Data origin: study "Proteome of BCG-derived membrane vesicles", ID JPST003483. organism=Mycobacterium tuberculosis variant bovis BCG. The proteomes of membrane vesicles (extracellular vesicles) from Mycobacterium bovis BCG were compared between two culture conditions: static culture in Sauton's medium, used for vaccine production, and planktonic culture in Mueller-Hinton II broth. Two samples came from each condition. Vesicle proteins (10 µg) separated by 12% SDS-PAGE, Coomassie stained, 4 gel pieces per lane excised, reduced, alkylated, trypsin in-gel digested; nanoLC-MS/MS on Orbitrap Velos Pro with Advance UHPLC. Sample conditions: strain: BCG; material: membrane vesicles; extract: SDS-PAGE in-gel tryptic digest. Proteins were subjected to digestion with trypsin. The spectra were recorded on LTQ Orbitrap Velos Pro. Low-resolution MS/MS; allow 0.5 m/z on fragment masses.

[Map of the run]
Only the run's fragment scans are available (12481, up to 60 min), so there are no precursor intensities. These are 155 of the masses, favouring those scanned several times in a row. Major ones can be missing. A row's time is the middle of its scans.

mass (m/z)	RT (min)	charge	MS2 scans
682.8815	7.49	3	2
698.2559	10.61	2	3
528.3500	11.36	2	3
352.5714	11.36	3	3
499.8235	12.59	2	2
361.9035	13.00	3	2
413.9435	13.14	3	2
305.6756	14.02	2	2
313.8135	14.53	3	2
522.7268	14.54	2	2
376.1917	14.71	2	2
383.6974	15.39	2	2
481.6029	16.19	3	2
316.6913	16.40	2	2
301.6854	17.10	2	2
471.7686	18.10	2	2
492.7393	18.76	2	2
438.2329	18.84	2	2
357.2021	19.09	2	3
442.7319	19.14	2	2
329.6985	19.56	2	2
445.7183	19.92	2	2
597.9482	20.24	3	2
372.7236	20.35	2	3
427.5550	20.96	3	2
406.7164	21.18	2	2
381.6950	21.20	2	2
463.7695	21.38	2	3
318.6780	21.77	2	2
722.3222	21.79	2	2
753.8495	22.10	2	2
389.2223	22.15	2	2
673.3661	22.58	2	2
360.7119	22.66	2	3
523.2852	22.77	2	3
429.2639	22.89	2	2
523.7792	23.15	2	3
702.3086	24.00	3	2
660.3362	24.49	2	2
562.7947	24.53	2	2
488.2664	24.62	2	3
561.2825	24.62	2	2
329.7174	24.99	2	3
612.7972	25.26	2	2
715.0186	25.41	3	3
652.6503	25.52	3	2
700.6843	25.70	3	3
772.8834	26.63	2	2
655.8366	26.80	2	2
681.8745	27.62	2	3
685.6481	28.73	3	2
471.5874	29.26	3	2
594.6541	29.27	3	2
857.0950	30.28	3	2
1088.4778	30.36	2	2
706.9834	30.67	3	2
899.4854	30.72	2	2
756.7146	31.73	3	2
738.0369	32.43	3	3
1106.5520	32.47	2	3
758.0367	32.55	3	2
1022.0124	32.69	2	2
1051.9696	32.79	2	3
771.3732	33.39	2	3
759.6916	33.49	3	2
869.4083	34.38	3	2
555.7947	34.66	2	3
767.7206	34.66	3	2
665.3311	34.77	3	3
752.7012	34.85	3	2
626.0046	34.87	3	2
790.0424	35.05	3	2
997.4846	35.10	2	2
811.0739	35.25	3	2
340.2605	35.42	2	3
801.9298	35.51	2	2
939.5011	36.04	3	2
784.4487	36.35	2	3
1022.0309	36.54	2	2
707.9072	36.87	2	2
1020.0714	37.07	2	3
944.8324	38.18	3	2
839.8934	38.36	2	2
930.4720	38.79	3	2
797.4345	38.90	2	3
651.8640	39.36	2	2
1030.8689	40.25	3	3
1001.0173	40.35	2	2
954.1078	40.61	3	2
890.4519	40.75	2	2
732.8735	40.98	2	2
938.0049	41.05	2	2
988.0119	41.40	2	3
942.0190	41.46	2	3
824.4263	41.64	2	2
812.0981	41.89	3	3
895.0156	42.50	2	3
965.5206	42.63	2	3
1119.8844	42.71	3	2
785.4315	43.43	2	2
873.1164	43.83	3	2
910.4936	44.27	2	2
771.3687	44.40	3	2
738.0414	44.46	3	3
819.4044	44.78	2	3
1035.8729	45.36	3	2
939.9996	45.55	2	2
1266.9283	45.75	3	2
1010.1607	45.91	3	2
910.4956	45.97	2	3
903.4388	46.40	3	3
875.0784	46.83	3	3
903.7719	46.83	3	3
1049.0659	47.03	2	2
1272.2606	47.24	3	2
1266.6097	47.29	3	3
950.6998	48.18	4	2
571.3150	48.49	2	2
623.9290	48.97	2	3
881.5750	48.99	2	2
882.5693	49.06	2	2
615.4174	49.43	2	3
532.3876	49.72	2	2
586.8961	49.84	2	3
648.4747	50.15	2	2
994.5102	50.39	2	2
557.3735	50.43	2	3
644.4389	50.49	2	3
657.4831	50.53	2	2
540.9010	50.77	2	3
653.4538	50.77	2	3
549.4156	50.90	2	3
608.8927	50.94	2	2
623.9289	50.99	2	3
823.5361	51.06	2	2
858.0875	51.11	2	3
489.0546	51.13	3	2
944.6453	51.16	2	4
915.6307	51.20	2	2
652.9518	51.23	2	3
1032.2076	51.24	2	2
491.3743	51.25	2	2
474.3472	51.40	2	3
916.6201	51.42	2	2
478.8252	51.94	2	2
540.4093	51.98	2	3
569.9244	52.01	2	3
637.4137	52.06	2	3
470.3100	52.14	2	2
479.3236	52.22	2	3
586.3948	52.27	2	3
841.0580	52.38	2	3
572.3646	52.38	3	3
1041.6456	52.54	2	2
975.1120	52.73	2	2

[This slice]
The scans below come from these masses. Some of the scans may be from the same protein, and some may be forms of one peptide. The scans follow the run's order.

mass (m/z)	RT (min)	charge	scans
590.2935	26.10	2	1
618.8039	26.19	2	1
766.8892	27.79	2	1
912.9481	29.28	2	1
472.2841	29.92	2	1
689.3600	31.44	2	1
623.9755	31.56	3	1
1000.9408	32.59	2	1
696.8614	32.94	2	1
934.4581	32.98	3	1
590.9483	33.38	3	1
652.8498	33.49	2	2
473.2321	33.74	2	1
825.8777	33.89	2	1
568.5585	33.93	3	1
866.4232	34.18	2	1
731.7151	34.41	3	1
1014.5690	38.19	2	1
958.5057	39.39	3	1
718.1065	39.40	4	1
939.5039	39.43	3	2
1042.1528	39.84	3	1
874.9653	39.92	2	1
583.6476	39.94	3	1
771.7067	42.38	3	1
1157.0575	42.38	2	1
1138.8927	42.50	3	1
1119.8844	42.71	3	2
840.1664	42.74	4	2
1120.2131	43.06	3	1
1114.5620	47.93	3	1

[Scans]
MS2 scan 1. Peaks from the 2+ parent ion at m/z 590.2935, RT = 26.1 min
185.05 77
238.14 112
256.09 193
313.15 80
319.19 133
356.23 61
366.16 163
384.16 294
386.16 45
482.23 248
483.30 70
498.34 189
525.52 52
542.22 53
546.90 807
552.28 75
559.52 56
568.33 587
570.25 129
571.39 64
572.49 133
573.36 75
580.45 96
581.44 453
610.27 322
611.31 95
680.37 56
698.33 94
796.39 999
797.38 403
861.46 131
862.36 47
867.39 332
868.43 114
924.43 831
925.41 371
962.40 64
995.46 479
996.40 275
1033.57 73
Peaks accounted for:
y3: 319.19
y4: 482.23
y5: 610.27
y6: 796.39
y7: 867.39
y8: 924.43
y9: 995.46
y9++: 498.34
y10++: 546.90
b2: 185.05
b3: 256.09
b4: 313.15
b5: 384.16
b6: 570.25
b7: 698.33
b8: 861.46
b9: 962.40
b10: 1033.57
b3-H2O: 238.14
b5-H2O: 366.16
b6-H2O: 552.28
b7-H2O: 680.37
a5: 356.23
a6: 542.22
precursor-H2O++: 581.44
y4 M+1: 483.30
b6 M+1: 571.39
y5 M+1: 611.31
y6 M+1: 797.38
b8 M+1: 862.36
y7 M+1: 868.43
y8 M+1: 925.41
y9 M+1: 996.40
Rank 1: SPAGAWQYTAK (confidence 0.99)
Protein: Catalase-peroxidase (katG, P9WIE5)

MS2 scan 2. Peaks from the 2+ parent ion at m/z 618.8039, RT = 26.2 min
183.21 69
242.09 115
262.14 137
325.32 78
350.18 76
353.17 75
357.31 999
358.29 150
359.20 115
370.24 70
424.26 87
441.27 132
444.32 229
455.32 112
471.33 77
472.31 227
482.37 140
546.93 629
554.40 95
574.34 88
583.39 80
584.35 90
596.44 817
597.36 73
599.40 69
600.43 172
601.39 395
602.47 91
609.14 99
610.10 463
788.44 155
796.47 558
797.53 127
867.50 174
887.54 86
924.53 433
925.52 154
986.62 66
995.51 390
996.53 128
Against scan 1, this peptide measures about 57.02 Da heavier. The peaks in common include scan 1's y4, y6, y7, y8, y9 and y10++. Shifted by that mass: that scan's b2 to 242.09, b4 to 370.24, b5 to 441.27.
Peaks accounted for:
y4: 482.37
y6: 796.47
y7: 867.50
y8: 924.53
y9: 995.51
y10++: 546.93
b2: 242.09
b4: 370.24
b5: 441.27
b4-NH3: 353.17
a6: 599.40
precursor-H2O++: 610.10
y6 M+1: 797.53
y8 M+1: 925.52
y9 M+1: 996.53
Rank 1: (+57.02)-SPAGAWQYTAK (confidence 0.55)
Protein: Catalase-peroxidase (katG, P9WIE5), if the peptide is right

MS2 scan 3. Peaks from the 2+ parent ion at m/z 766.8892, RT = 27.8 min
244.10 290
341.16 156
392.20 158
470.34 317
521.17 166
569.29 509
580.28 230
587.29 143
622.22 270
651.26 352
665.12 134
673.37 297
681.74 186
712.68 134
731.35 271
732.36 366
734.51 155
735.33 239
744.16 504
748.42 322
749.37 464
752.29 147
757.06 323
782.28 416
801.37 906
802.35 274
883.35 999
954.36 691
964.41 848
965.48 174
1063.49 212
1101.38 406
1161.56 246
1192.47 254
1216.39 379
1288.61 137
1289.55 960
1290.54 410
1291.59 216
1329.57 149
Peaks accounted for:
y2: 244.10
y6: 673.37
y7: 744.16
y8: 801.37
y9: 964.41
y10: 1063.49
y11: 1192.47
y12: 1291.59
b3: 341.16
b4: 470.34
b5: 569.29
b6: 732.36
b11: 1161.56
b12: 1289.55
y8-H2O++: 392.20
y8 M+1: 802.35
y9 M+1: 965.48
b12 M+1: 1290.54
Rank 1: (+57.02)-ALVEVYGADDAQPK (confidence 0.60)
Protein: Catalase-peroxidase (katG, P9WIE5), if the peptide is right

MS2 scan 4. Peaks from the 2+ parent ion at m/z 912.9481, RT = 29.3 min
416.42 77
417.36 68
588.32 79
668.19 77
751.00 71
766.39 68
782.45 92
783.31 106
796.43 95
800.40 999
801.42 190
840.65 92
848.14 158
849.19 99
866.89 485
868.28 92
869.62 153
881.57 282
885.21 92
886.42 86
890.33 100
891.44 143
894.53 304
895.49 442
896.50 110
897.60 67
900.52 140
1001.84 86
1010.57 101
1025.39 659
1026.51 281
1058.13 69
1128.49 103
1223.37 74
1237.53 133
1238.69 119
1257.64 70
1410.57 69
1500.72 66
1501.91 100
Peaks accounted for:
y3: 416.42
y5: 588.32
y7: 800.40
y10: 1128.49
y11: 1257.64
y13: 1500.72
y13++: 751.00
b7: 796.43
b9: 1025.39
b11: 1237.53
y7-H2O: 782.45
y7-NH3: 783.31
y7 M+1: 801.42
b9 M+1: 1026.51
b11 M+1: 1238.69
Rank 1: PQVGWEVNDPDGDLRK (confidence 0.90)
Protein: Catalase-peroxidase (katG, P9WIE5)

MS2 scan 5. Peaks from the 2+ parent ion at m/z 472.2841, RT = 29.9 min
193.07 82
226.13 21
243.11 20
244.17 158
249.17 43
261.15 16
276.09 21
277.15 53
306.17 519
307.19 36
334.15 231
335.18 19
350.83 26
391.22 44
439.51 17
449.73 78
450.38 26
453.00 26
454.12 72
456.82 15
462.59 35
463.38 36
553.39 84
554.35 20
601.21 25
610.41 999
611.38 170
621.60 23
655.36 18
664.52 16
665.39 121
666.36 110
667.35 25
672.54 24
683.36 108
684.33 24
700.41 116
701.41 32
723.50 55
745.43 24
Peaks accounted for:
y2: 244.17
y5: 553.39
y5++: 277.15
y6: 610.41
y7: 723.50
b2: 334.15
b3: 391.22
b5: 601.21
b6: 700.41
y2-H2O: 226.13
b6-NH3: 683.36
a1: 193.07
a2: 306.17
precursor-H2O++: 463.38
y5 M+1: 554.35
y6 M+1: 611.38
b6-NH3 M+1: 684.33
b6 M+1: 701.41
Rank 1: (+57.02)-YLGPLVPK (confidence 0.85)
Protein: Catalase-peroxidase (katG, P9WIE5)

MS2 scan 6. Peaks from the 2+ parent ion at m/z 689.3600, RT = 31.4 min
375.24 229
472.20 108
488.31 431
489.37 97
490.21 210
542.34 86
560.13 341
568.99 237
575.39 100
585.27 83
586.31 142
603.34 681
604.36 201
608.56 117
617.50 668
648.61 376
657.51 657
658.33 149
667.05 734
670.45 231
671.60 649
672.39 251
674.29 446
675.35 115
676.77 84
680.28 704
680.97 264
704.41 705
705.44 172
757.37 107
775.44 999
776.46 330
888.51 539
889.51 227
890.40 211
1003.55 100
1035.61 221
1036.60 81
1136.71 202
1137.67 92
Peaks accounted for:
y3: 375.24
y4: 488.31
y6: 704.41
y7: 775.44
y8: 888.51
y9: 1035.61
y10: 1136.71
y10++: 568.99
y11++: 617.50
b4: 490.21
b6: 674.29
b9: 1003.55
b4-H2O: 472.20
b5-H2O: 585.27
b7-H2O: 757.37
a5: 575.39
y5-NH3 or b5-NH3: 586.31
y5 or b5: 603.34
precursor-H2O++: 680.28
y4 M+1: 489.37
b6 M+1: 675.35
y6 M+1: 705.44
y7 M+1: 776.46
y8 M+1: 889.51
y9 M+1: 1036.60
y10 M+1: 1137.67
Rank 1: (+57.02)-SPTM(+15.99)LATDLSLR (confidence 0.80)
Protein: Catalase-peroxidase (katG, P9WIE5), if the peptide is right

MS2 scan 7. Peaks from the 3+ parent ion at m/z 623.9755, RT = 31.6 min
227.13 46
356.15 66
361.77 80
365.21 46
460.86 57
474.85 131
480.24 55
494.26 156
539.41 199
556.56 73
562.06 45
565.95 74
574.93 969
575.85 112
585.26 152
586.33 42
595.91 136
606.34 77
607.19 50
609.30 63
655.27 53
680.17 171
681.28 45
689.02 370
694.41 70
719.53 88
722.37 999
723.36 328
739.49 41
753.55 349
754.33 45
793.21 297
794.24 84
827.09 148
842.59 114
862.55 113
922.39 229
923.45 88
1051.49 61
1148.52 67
Peaks accounted for:
y3: 365.21
y4: 494.26
y5: 609.30
y8: 922.39
y9: 1051.49
y10: 1148.52
y10++: 574.93
b4: 585.26
b5: 722.37
b5++: 361.77
b7++: 474.85
b8++: 539.41
b9++: 595.91
b11++: 689.02
b12++: 753.55
b13++: 827.09
b14++: 862.55
a5: 694.41
b4 M+1: 586.33
b5 M+1: 723.36
y8 M+1: 923.45
Rank 1: RWLEHPEELADEFAK (confidence 0.99)
Protein: Catalase-peroxidase (katG, P9WIE5)

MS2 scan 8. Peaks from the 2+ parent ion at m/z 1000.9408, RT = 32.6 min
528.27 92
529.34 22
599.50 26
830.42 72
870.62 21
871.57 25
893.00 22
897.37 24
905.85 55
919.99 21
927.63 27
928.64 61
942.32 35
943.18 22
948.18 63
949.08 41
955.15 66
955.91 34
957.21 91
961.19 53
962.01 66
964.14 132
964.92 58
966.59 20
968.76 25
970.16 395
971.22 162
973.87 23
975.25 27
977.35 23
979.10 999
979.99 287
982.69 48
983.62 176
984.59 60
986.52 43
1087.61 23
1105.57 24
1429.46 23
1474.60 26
Peaks accounted for:
y5: 528.27
y6: 599.50
y9: 871.57
y11: 1105.57
b8: 983.62
y11-H2O: 1087.61
b8-NH3: 966.59
y5 M+1: 529.34
b8 M+1: 984.59
Rank 1: TLEEIQESFNSAAPGNIK + an iron(III) ion in place of three protons (+52.911 Da) (site open) (confidence 0.40)
Protein: Catalase-peroxidase (katG, P9WIE5), if the peptide is right

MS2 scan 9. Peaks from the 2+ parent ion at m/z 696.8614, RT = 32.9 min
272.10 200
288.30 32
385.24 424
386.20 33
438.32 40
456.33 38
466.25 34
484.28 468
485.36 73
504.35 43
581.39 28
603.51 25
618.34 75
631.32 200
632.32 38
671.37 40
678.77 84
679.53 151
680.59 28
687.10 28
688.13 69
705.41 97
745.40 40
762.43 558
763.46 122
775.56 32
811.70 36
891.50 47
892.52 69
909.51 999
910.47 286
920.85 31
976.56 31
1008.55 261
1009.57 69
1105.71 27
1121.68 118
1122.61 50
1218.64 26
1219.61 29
Peaks accounted for:
y2: 288.30
y4: 504.35
y5: 618.34
y6: 705.41
y7: 762.43
y8: 909.51
y9: 1008.55
y10: 1121.68
b2: 272.10
b3: 385.24
b4: 484.28
b5: 631.32
b7: 775.56
b9: 976.56
y7-NH3: 745.40
y8-H2O: 891.50
y8-NH3: 892.52
y11-NH3: 1219.61
b4-H2O: 466.25
b6-NH3: 671.37
a4: 456.33
a5: 603.51
b3 M+1: 386.20
b4 M+1: 485.36
b5 M+1: 632.32
y7 M+1: 763.46
y8 M+1: 910.47
y9 M+1: 1009.57
y10 M+1: 1122.61
Rank 1: (+57.02)-VDLVFGSNSELR (confidence 0.75)
Protein: Catalase-peroxidase (katG, P9WIE5), if the peptide is right

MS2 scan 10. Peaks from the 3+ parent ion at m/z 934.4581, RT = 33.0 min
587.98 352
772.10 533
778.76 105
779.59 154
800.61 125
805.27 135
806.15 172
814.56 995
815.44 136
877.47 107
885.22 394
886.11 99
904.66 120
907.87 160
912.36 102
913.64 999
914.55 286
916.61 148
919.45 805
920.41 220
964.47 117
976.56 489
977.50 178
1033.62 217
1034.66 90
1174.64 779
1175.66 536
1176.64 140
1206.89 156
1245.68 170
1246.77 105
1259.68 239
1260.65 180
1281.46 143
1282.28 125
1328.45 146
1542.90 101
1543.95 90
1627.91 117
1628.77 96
Peaks accounted for:
y8: 964.47
y10: 1174.64
y10++: 587.98
y11: 1245.68
y14: 1542.90
y14++: 772.10
y16++: 885.22
y17++: 913.64
b9: 877.47
b10: 976.56
b11: 1033.62
b13: 1259.68
b16++: 778.76
b17: 1627.91
b17++: 814.56
b19++: 919.45
b24++: 1206.89
b26++: 1328.45
y17-H2O++: 904.66
b10 M+1: 977.50
b11 M+1: 1034.66
y10 M+1: 1175.66
y11 M+1: 1246.77
b13 M+1: 1260.65
y14 M+1: 1543.95
b17 M+1: 1628.77
Rank 1: TH(+57.02)GAGPADLVGPEPEAAPLEQM(+15.99)GLGWK (confidence 0.20); or (+57.02)-THGAGPADLVGPEPEAAPLEQM(+15.99)GLGWK (confidence 0.15)
Protein: Catalase-peroxidase (katG, P9WIE5), if the peptide is right

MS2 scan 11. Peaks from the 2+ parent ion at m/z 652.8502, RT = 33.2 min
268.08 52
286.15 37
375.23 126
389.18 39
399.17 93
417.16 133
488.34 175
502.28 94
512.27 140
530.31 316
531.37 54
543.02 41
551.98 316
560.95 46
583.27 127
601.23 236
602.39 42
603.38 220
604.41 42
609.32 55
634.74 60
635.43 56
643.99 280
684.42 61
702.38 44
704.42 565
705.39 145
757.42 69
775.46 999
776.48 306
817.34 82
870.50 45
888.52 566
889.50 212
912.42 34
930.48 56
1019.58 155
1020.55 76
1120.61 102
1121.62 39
Peaks accounted for:
y3: 375.23
y4: 488.34
y5: 603.38
y6: 704.42
y7: 775.46
y8: 888.52
y9: 1019.58
y10: 1120.61
y10++: 560.95
y11++: 609.32
b3: 286.15
b4: 417.16
b5: 530.31
b6: 601.23
b7: 702.38
b8: 817.34
b9: 930.48
y7-H2O: 757.42
y8-H2O: 870.50
y10-H2O++: 551.98
b3-H2O: 268.08
b4-H2O: 399.17
b5-H2O: 512.27
b6-H2O: 583.27
b7-H2O: 684.42
b9-H2O: 912.42
a4: 389.18
a5: 502.28
precursor-H2O++: 643.99
b5 M+1: 531.37
b6 M+1: 602.39
y5 M+1: 604.41
y6 M+1: 705.39
y7 M+1: 776.48
y8 M+1: 889.50
y9 M+1: 1020.55
y10 M+1: 1121.62
Rank 1: SPTMLATDLSLR (confidence 0.99)
Protein: Catalase-peroxidase (katG, P9WIE5)

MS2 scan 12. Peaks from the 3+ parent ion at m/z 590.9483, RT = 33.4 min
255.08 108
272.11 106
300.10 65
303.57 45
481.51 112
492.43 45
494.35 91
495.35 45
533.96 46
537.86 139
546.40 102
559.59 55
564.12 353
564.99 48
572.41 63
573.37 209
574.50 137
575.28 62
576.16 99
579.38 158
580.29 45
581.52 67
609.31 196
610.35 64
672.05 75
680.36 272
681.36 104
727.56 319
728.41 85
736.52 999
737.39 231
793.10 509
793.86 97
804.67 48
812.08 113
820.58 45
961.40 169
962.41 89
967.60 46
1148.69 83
Against scan 7, the neutral mass is about 99.08 Da lighter. Recurring here: that scan's y4, y5 and y10. Moved by the same mass, divided by the ion's charge: scan 7's b9++ to 546.40 (b8++ here).
Peaks accounted for:
y4: 494.35
y5: 609.31
y6: 680.36
y10: 1148.69
y11++: 672.05
y12++: 736.52
y13++: 793.10
b2: 300.10
b8++: 546.40
y12-H2O++: 727.56
a2: 272.11
y5 M+1: 610.35
y6 M+1: 681.36
Rank 1: WLEH(+57.02)PEELADEFAK (confidence 0.80)
Protein: Catalase-peroxidase (katG, P9WIE5), if the peptide is right

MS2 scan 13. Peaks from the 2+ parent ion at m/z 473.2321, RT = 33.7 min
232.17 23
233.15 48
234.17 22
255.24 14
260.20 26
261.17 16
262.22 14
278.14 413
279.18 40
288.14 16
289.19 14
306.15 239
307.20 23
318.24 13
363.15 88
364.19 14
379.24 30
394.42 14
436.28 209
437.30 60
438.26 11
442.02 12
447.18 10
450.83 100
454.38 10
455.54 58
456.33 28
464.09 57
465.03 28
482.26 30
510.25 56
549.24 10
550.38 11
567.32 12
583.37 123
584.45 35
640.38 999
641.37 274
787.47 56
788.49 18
Peaks accounted for:
y2: 232.17
y3: 379.24
y4: 436.28
y5: 583.37
y6: 640.38
y7: 787.47
b2: 306.15
b3: 363.15
b4: 510.25
b5: 567.32
a2: 278.14
a4: 482.26
b3 M+1: 364.19
y4 M+1: 437.30
y5 M+1: 584.45
y6 M+1: 641.37
y7 M+1: 788.49
Rank 1: (+57.02)-TFGFGFGR (confidence 0.85)
Protein: Catalase-peroxidase (katG, P9WIE5)

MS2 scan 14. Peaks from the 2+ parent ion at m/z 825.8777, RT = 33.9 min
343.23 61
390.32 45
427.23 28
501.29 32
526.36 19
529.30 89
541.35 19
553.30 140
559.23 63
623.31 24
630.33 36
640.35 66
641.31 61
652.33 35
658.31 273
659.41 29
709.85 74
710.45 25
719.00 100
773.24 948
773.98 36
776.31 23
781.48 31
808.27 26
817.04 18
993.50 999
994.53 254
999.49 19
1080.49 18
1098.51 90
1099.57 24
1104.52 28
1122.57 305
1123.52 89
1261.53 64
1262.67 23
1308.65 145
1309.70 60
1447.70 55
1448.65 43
Peaks accounted for:
y3: 390.32
y4: 553.30
y5: 652.33
y6: 781.48
y8: 993.50
y9: 1122.57
y10: 1308.65
y11++: 719.00
y12++: 776.31
b3: 343.23
b4: 529.30
b5: 658.31
b8: 999.49
b9: 1098.51
b10: 1261.53
b11: 1447.70
y9-H2O: 1104.52
y11-H2O++: 709.85
b5-H2O: 640.35
b9-H2O: 1080.49
a4: 501.29
a5: 630.33
b5 M+1: 659.41
y8 M+1: 994.53
b9 M+1: 1099.57
y9 M+1: 1123.52
b10 M+1: 1262.67
y10 M+1: 1309.70
b11 M+1: 1448.65
Rank 1: VDQWEPDEVYWGK (confidence 0.99)
Protein: Catalase-peroxidase (katG, P9WIE5)

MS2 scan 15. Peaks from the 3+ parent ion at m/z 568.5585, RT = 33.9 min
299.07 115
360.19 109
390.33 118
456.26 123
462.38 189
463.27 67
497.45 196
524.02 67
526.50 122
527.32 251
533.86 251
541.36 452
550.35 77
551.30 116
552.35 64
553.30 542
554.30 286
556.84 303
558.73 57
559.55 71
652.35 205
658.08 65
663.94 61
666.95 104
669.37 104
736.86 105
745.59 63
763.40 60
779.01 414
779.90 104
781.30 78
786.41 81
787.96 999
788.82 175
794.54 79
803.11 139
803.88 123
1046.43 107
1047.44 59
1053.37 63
Peaks accounted for: no assignments
Rank 1: unassigned

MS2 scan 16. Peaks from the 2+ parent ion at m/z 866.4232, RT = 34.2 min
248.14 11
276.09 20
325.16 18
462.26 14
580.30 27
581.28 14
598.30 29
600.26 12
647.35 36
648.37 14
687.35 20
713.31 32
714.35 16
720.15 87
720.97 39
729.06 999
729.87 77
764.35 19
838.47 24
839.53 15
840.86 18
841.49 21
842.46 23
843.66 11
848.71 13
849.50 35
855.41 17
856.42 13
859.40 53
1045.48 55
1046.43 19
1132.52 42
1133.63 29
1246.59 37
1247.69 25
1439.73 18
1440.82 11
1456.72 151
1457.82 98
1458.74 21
Peaks accounted for:
y4: 462.26
y6: 647.35
y8: 859.40
y9: 1045.48
y10: 1132.52
y11: 1246.59
y13: 1456.72
y13++: 729.06
b2: 276.09
b5: 600.26
b6: 687.35
y8-H2O: 841.49
y8-NH3: 842.46
y13-H2O++: 720.15
b7-H2O: 855.41
a2: 248.14
y6 M+1: 648.37
y9 M+1: 1046.43
y10 M+1: 1133.63
y11 M+1: 1247.69
y13 M+1: 1457.82
Rank 1: (+57.02)-FAPLNSWPDNASLDK (confidence 0.85)
Protein: Catalase-peroxidase (katG, P9WIE5)

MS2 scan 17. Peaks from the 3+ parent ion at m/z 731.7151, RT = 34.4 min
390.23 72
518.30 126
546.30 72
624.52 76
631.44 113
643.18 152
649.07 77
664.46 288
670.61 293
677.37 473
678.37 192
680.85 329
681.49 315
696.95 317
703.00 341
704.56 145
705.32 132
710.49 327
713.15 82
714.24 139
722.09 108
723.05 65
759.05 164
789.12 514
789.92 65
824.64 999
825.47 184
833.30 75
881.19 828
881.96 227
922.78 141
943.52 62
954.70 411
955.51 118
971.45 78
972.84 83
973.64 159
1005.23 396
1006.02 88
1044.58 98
Peaks accounted for:
y5: 677.37
y10++: 624.52
y11++: 680.85
y13++: 789.12
y14++: 824.64
y15++: 881.19
y16++: 954.70
y17++: 1005.23
y17+++: 670.61
y18+++: 703.00
b5: 546.30
b8: 833.30
b14++: 759.05
y18-H2O++: 1044.58
a5: 518.30
b12-H2O++ or b12-NH3++: 643.18
y5 M+1: 678.37
Rank 1: SPTM(+15.99)LATDLSLRVDPIYER (confidence 0.90)
Protein: Catalase-peroxidase (katG, P9WIE5)

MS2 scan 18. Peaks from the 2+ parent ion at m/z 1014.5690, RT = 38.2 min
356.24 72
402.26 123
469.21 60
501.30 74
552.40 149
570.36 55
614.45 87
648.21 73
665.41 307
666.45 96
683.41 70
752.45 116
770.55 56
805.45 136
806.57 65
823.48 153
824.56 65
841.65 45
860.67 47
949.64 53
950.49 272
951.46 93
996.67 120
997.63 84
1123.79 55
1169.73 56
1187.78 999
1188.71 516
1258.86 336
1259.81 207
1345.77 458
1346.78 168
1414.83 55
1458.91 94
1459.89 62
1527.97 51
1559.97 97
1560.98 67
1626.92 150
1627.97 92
Peaks accounted for:
y4: 402.26
y5: 501.30
y6: 614.45
y11: 1187.78
y12: 1258.86
y13: 1345.77
y14: 1458.91
y15: 1559.97
y18++: 950.49
b3: 356.24
b4: 469.21
b5: 570.36
b6: 683.41
b7: 770.55
b8: 841.65
b13: 1414.83
b14: 1527.97
b15: 1626.92
y11-H2O: 1169.73
b5-H2O: 552.40
b6-H2O: 665.41
b7-H2O: 752.45
b8-H2O: 823.48
y11 M+1: 1188.71
y12 M+1: 1259.81
y13 M+1: 1346.78
y14 M+1: 1459.89
y15 M+1: 1560.98
b15 M+1: 1627.97
Rank 1: (+57.02)-ANLLTLSAPEM(+15.99)TVLVGGLR (confidence 0.80)
Protein: Catalase-peroxidase (katG, P9WIE5), if the peptide is right

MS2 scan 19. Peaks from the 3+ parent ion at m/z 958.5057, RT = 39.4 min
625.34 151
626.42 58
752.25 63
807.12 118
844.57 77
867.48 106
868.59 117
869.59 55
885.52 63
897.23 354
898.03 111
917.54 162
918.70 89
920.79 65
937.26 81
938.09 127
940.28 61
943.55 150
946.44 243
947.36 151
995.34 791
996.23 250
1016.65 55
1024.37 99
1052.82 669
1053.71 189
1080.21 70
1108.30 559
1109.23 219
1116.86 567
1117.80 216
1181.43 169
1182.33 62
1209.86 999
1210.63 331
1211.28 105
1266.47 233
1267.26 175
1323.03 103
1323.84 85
Peaks accounted for:
y9: 917.54
y10: 1016.65
y17++: 897.23
y18++: 946.44
y19++: 995.34
y20++: 1052.82
y21++: 1116.86
y22++: 1209.86
y23++: 1266.47
y23+++: 844.57
y24++: 1323.03
b7: 885.52
b7-H2O: 867.48
y9 M+1: 918.70
Rank 1: QTLLWQDPVPAVSH(+57.02)DLVGEAEIASLK (confidence 0.30)
Protein: Catalase-peroxidase (katG, P9WIE5), if the peptide is right

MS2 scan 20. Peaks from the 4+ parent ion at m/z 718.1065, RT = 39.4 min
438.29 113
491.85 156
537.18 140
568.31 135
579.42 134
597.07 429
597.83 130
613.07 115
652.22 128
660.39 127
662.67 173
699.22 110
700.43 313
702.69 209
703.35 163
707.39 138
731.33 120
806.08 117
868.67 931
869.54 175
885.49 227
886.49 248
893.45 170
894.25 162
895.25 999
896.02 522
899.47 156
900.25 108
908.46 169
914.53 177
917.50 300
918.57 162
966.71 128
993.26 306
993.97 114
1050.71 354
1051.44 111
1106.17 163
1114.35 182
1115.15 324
Peaks accounted for:
y6: 660.39
y7: 731.33
y9: 917.50
y17++: 895.25
y17+++: 597.07
y19++: 993.26
y19+++: 662.67
y20++: 1050.71
b7: 885.49
y9-H2O: 899.47
b4-H2O: 438.29
y9 M+1: 918.57
Rank 1: QTLLWQDPVPAVSHDLVGEAEIASLK, carrying an iron(III) ion in place of three protons (+52.911 Da) at an undetermined site (confidence 0.40)
Protein: Catalase-peroxidase (katG, P9WIE5), if the peptide is right

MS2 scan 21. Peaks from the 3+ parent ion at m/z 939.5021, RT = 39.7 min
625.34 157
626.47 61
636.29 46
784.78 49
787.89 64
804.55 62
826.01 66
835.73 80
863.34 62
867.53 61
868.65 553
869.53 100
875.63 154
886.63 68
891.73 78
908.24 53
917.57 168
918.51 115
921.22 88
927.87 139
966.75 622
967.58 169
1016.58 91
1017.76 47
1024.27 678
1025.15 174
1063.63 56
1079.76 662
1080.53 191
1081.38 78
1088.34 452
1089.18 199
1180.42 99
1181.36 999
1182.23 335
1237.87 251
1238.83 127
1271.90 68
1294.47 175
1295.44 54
Peaks accounted for:
y9: 917.57
y10: 1016.58
y17++: 868.65
y19++: 966.75
y20++: 1024.27
y21++: 1088.34
y22++: 1181.36
y22+++: 787.89
y23++: 1237.87
y24++: 1294.47
y24+++: 863.34
b7-H2O: 867.53
b9-H2O: 1063.63
b5-NH3 or b11++: 625.34
y9 M+1: 918.51
y10 M+1: 1017.76
Rank 1: QTLLWQDPVPAVSHDLVGEAEIASLK (confidence 0.90)
Protein: Catalase-peroxidase (katG, P9WIE5)

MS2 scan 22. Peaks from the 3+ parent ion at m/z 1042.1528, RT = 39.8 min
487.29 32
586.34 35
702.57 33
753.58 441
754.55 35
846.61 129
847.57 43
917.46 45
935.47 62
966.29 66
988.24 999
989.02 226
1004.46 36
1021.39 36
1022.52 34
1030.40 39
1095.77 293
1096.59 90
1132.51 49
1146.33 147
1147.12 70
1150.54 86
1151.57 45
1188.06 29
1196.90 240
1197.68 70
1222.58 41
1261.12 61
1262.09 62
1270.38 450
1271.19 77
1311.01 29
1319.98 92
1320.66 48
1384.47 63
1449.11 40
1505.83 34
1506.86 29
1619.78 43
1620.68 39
Peaks accounted for:
y6: 702.57
y10: 1222.58
y13: 1505.83
y13++: 753.58
y14++: 846.61
y16++: 988.24
y18++: 1095.77
y19++: 1146.33
y20++: 1196.90
y21++: 1270.38
y22++: 1319.98
y23++: 1384.47
y24+++: 966.29
b4: 487.29
b5: 586.34
b8: 935.47
b10: 1150.54
b13: 1619.78
y11-NH3: 1320.66
y21-H2O++: 1261.12
b9-H2O: 1004.46
b10-H2O: 1132.51
b10 M+1: 1151.57
y13 M+1: 1506.86
b13 M+1: 1620.68
Rank 1: DIEEVM(+15.99)TTSQPWWPADYGHYGPLFIR (confidence 0.99)
Protein: Catalase-peroxidase (katG, P9WIE5)

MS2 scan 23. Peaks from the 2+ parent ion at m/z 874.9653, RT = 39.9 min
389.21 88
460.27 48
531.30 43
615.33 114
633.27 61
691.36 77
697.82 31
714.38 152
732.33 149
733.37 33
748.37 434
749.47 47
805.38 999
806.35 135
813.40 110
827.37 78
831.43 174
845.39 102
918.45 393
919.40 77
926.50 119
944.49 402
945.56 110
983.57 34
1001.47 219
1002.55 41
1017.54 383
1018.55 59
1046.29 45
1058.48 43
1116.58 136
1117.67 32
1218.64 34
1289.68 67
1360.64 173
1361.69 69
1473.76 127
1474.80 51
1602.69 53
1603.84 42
Peaks accounted for:
y3: 389.21
y4: 460.27
y5: 531.30
y6: 691.36
y7: 748.37
y8: 805.38
y9: 918.45
y10: 1017.54
y11: 1116.58
b6: 633.27
b7: 732.33
b8: 831.43
b9: 944.49
b10: 1001.47
b11: 1058.48
b12: 1218.64
b13: 1289.68
b14: 1360.64
b15: 1473.76
b16: 1602.69
b6-H2O: 615.33
b7-H2O: 714.38
b8-H2O: 813.40
b9-H2O: 926.50
b10-H2O: 983.57
b7 M+1: 733.37
y7 M+1: 749.47
y8 M+1: 806.35
y9 M+1: 919.40
b9 M+1: 945.56
b10 M+1: 1002.55
y10 M+1: 1018.55
y11 M+1: 1117.67
b14 M+1: 1361.69
b15 M+1: 1474.80
b16 M+1: 1603.84
Rank 1: VSFADLVVLGGC(+57.02)AAIEK (confidence 0.99)
Protein: Catalase-peroxidase (katG, P9WIE5)

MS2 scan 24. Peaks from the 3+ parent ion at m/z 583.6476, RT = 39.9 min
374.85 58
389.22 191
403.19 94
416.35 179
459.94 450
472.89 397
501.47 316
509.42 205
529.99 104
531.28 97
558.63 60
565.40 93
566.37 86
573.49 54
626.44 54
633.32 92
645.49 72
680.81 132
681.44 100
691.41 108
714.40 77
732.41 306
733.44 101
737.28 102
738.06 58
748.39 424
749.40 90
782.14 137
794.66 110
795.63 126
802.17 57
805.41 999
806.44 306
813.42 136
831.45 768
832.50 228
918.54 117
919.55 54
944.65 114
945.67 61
Same neutral mass as scan 23, in a different charge state and at about the same time. The peaks in common include that scan's b8, b9, y3, y5, y6, y7, y8 and y9.
Peaks accounted for:
y3: 389.22
y5: 531.28
y6: 691.41
y7: 748.39
y7++: 374.85
y8: 805.41
y8++: 403.19
y9: 918.54
y9++: 459.94
y10++: 509.42
y15++: 782.14
b6: 633.32
b7: 732.41
b8: 831.45
b8++: 416.35
b9: 944.65
b9++: 472.89
b10++: 501.47
b11++: 529.99
b13++: 645.49
b14++: 680.81
b15++: 737.28
b16++: 802.17
b7-H2O: 714.40
b8-H2O: 813.42
b7 M+1: 733.44
y7 M+1: 749.40
y8 M+1: 806.44
b8 M+1: 832.50
y9 M+1: 919.55
b9 M+1: 945.67
Rank 1: VSFADLVVLGGC(+57.02)AAIEK (confidence 0.99)
Protein: Catalase-peroxidase (katG, P9WIE5)

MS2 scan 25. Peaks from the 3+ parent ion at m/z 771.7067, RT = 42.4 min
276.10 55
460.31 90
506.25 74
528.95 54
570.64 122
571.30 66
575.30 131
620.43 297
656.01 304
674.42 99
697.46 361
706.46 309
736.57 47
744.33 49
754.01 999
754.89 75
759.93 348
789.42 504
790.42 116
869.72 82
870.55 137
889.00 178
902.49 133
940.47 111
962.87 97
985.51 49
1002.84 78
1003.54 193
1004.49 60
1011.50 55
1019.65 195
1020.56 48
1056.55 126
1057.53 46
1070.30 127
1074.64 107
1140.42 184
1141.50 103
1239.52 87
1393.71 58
Peaks accounted for:
y2: 276.10
y4: 460.31
y5: 575.30
y6: 674.42
y7: 789.42
y8: 902.49
y9: 1003.54
y10: 1074.64
b9: 940.47
b10: 1011.50
b10++: 506.25
b11: 1140.42
b11++: 570.64
b12: 1239.52
b12++: 620.43
b13++: 656.01
b14++: 706.46
b17++: 869.72
b19++: 962.87
b20++: 1019.65
b21++: 1070.30
y9-H2O: 985.51
y10-H2O: 1056.55
b14-H2O: 1393.71
b14-H2O++: 697.46
b15-H2O++: 754.01
y7 M+1: 790.42
y9 M+1: 1004.49
b11 M+1: 1141.50
Rank 1: PM(+15.99)GAAFDYAAEVATIDVDALTR (confidence 0.99)
Protein: Catalase-peroxidase (katG, P9WIE5)

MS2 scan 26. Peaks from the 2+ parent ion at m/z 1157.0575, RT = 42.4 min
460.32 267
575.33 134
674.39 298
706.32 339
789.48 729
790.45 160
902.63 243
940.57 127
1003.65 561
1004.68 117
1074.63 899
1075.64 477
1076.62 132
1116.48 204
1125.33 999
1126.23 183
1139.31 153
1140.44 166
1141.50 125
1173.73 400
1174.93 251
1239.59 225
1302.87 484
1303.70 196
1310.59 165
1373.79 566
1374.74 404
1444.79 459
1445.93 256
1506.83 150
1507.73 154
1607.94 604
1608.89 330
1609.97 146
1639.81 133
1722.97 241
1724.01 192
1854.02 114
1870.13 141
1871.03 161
The same neutral mass as scan 25, at another charge and at about the same time. The peaks in common include that scan's b12, y4, y5, y6, y7, y8, y9 and y10.
Peaks accounted for:
y4: 460.32
y5: 575.33
y6: 674.39
y7: 789.48
y8: 902.63
y9: 1003.65
y10: 1074.63
y11: 1173.73
y12: 1302.87
y13: 1373.79
y14: 1444.79
y15: 1607.94
y16: 1722.97
y17: 1870.13
b7: 706.32
b9: 940.57
b11: 1140.44
b12: 1239.59
b13: 1310.59
b16: 1639.81
b18: 1854.02
b15-H2O: 1506.83
y7 M+1: 790.45
y9 M+1: 1004.68
y10 M+1: 1075.64
b11 M+1: 1141.50
y12 M+1: 1303.70
y13 M+1: 1374.74
y14 M+1: 1445.93
y15 M+1: 1608.89
y16 M+1: 1724.01
y17 M+1: 1871.03
Rank 1: PM(+15.99)GAAFDYAAEVATIDVDALTR (confidence 0.99)
Protein: Catalase-peroxidase (katG, P9WIE5)

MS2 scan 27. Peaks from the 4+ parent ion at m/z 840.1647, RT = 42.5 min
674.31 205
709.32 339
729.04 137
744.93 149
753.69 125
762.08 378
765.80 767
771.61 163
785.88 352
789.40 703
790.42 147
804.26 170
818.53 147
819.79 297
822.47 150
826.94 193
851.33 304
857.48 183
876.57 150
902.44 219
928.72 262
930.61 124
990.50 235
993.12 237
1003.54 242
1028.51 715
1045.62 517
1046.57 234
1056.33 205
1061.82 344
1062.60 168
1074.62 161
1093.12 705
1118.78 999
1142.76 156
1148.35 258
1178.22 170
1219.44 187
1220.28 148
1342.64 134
Against scan 26, this peptide measures about 1044.53 Da heavier. Shared peaks include that scan's y6, y7, y8, y9 and y10.
Peaks accounted for:
y6: 674.31
y7: 789.40
y8: 902.44
y9: 1003.54
y10: 1074.62
b9: 930.61
b10: 1045.62
b14++: 709.32
b15++: 744.93
b16++: 818.53
b19++: 993.12
b20++: 1028.51
b21++: 1093.12
b22++: 1142.76
b23++: 1178.22
b26++: 1342.64
y7 M+1: 790.42
b10 M+1: 1046.57
Rank 1: VLHQNPAVADPM(+15.99)GAAFDYAAEVATIDVDALTR (confidence 0.90)
Protein: Catalase-peroxidase (katG, P9WIE5)

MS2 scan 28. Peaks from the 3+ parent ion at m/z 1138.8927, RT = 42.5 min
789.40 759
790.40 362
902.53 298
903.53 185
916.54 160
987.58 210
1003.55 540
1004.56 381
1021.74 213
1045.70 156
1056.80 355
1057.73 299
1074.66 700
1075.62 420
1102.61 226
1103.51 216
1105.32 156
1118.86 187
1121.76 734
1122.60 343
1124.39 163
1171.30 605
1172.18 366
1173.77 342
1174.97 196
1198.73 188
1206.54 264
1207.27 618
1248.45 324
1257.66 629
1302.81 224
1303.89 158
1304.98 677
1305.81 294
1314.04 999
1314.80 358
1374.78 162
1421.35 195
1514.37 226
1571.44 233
Peaks accounted for:
y7: 789.40
y8: 902.53
y9: 1003.55
y10: 1074.66
y11: 1173.77
y12: 1302.81
b8: 916.54
b9: 987.58
b10: 1102.61
b19++: 1021.74
b20++: 1056.80
b21++: 1121.76
b22++: 1171.30
b23++: 1206.54
b25++: 1314.04
y27-H2O++: 1374.78
y7 M+1: 790.40
y8 M+1: 903.53
y9 M+1: 1004.56
y10 M+1: 1075.62
y12 M+1: 1303.89
Rank 1: VLH(+57.02)QNPAVADPM(+15.99)GAAFDYAAEVATIDVDALTR (confidence 0.25); or (+57.02)-VLHQNPAVADPM(+15.99)GAAFDYAAEVATIDVDALTR (confidence 0.05)
Protein: Catalase-peroxidase (katG, P9WIE5), if the peptide is right

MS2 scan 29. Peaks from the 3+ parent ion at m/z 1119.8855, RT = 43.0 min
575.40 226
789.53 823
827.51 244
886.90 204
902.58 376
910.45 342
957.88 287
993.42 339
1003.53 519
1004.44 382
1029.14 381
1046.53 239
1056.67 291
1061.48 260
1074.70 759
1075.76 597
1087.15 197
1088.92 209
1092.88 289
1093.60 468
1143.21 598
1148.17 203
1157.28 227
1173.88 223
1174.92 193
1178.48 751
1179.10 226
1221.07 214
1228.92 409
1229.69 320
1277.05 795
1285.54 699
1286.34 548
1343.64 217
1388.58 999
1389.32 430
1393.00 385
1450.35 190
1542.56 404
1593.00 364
Same neutral mass as scan 27, at another charge. Shared peaks include that scan's b19++, b21++, b23++, y7, y8, y9 and y10.
Peaks accounted for:
y5: 575.40
y7: 789.53
y8: 902.58
y9: 1003.53
y10: 1074.70
y11: 1173.88
y22++: 1157.28
y31+++: 1087.15
b18++: 957.88
b19++: 993.42
b21++: 1092.88
b23++: 1178.48
b24++: 1228.92
b25++: 1285.54
y10-H2O: 1056.67
y22-H2O++: 1148.17
y9 M+1: 1004.44
y10 M+1: 1075.76
y11 M+1: 1174.92
Rank 1: VLHQNPAVADPM(+15.99)GAAFDYAAEVATIDVDALTR (confidence 0.90)
Protein: Catalase-peroxidase (katG, P9WIE5)

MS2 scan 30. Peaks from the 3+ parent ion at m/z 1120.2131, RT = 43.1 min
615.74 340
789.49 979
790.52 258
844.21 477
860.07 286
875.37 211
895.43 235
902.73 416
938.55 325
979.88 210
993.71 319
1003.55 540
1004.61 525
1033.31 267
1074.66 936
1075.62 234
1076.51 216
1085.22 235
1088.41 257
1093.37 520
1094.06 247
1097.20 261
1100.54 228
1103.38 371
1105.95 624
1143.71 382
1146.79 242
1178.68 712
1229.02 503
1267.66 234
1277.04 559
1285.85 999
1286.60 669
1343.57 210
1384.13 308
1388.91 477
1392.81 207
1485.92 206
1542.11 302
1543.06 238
Against scan 29, this peptide measures about 0.98 Da heavier. The peaks in common include scan 29's b21++, b23++, b24++, b25++, y7, y8, y9 and y10.
Peaks accounted for:
y7: 789.49
y8: 902.73
y9: 1003.55
y10: 1074.66
y27++: 1384.13
b11: 1143.71
b19++: 993.71
b21++: 1093.37
b23++: 1178.68
b24++: 1229.02
b25++: 1285.85
b26++: 1343.57
b27++: 1392.81
b29++: 1485.92
b30++: 1542.11
y7 M+1: 790.52
y10 M+1: 1075.62
Rank 1: VLHQN(+0.98)PAVADPM(+15.99)GAAFDYAAEVATIDVDALTR (confidence 0.50); or VLHQ(+0.98)NPAVADPM(+15.99)GAAFDYAAEVATIDVDALTR (confidence 0.25)
Protein: Catalase-peroxidase (katG, P9WIE5), if the peptide is right

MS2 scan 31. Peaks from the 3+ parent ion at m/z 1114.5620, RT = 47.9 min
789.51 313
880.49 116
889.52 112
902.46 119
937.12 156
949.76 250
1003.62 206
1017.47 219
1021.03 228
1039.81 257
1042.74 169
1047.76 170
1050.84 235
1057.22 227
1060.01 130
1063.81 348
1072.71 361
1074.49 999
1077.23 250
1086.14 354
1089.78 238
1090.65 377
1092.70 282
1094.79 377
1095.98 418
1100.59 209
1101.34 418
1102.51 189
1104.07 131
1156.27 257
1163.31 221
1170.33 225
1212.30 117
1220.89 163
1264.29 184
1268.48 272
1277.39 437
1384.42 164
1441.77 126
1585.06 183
Relative to scan 27, the neutral mass is about 15.97 Da lighter. The peaks in common include that scan's y7, y8, y9 and y10. Shifted by that mass, divided by the ion's charge: scan 27's b23++ to 1170.33.
Peaks accounted for:
y7: 789.51
y8: 902.46
y9: 1003.62
y10: 1074.49
y21++: 1100.59
b18++: 949.76
b23++: 1170.33
b24++: 1220.89
b25++: 1277.39
b27++: 1384.42
b28++: 1441.77
Rank 1: VLHQNPAVADPMGAAFDYAAEVATIDVDALTR (confidence 0.90)
Protein: Catalase-peroxidase (katG, P9WIE5)

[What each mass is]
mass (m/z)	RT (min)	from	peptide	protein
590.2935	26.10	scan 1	SPAGAWQYTAK	katG
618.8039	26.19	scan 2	(+57.02)-SPAGAWQYTAK (uncertain)	katG, if the peptide is right
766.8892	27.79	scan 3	(+57.02)-ALVEVYGADDAQPK (uncertain)	katG, if the peptide is right
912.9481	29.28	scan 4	PQVGWEVNDPDGDLRK	katG
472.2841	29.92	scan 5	(+57.02)-YLGPLVPK	katG
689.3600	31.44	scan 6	(+57.02)-SPTM(+15.99)LATDLSLR (uncertain)	katG, if the peptide is right
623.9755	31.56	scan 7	RWLEHPEELADEFAK	katG
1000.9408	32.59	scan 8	TLEEIQESFNSAAPGNIK + an iron(III) ion in place of three protons (+52.911 Da) (site open) (only a guess)	katG, if the peptide is right
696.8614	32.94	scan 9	(+57.02)-VDLVFGSNSELR (uncertain)	katG, if the peptide is right
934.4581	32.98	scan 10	TH(+57.02)GAGPADLVGPEPEAAPLEQM(+15.99)GLGWK (only a guess)	katG, if the peptide is right
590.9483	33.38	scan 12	WLEH(+57.02)PEELADEFAK (uncertain)	katG, if the peptide is right
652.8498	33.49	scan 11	SPTMLATDLSLR	katG
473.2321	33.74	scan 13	(+57.02)-TFGFGFGR	katG
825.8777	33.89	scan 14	VDQWEPDEVYWGK	katG
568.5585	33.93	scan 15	unknown	-
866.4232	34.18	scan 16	(+57.02)-FAPLNSWPDNASLDK	katG
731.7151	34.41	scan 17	SPTM(+15.99)LATDLSLRVDPIYER	katG
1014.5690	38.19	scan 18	(+57.02)-ANLLTLSAPEM(+15.99)TVLVGGLR (uncertain)	katG, if the peptide is right
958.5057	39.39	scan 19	QTLLWQDPVPAVSH(+57.02)DLVGEAEIASLK (only a guess)	katG, if the peptide is right
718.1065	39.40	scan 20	QTLLWQDPVPAVSHDLVGEAEIASLK with an iron(III) ion in place of three protons (+52.911 Da); the site is not settled (only a guess)	katG, if the peptide is right
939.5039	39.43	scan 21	QTLLWQDPVPAVSHDLVGEAEIASLK	katG
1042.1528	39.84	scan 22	DIEEVM(+15.99)TTSQPWWPADYGHYGPLFIR	katG
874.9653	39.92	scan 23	VSFADLVVLGGC(+57.02)AAIEK	katG
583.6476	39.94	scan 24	VSFADLVVLGGC(+57.02)AAIEK	katG
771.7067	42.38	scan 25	PM(+15.99)GAAFDYAAEVATIDVDALTR	katG
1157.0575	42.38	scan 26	PM(+15.99)GAAFDYAAEVATIDVDALTR	katG
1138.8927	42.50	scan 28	VLH(+57.02)QNPAVADPM(+15.99)GAAFDYAAEVATIDVDALTR (only a guess)	katG, if the peptide is right
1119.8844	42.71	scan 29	VLHQNPAVADPM(+15.99)GAAFDYAAEVATIDVDALTR	katG
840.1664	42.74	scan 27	VLHQNPAVADPM(+15.99)GAAFDYAAEVATIDVDALTR	katG
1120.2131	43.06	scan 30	VLHQN(+0.98)PAVADPM(+15.99)GAAFDYAAEVATIDVDALTR (uncertain)	katG, if the peptide is right
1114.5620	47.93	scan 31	VLHQNPAVADPMGAAFDYAAEVATIDVDALTR	katG

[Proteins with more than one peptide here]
- Scans 1, 4, 5, 7, 11, 13, 14, 16, 17, 21, 22, 23, 24, 25, 26, 27, 29 and 31: 14 peptides of Catalase-peroxidase (katG, P9WIE5). These scans cover residues 47-104, 129-143, 180-200, 346-356, 374-392, 396-410, 426-459, 501-516 and 538-554 of its 740 residues. Scans 2, 3, 6, 8, 9, 10, 12, 18, 19, 20, 28 and 30 may belong here too.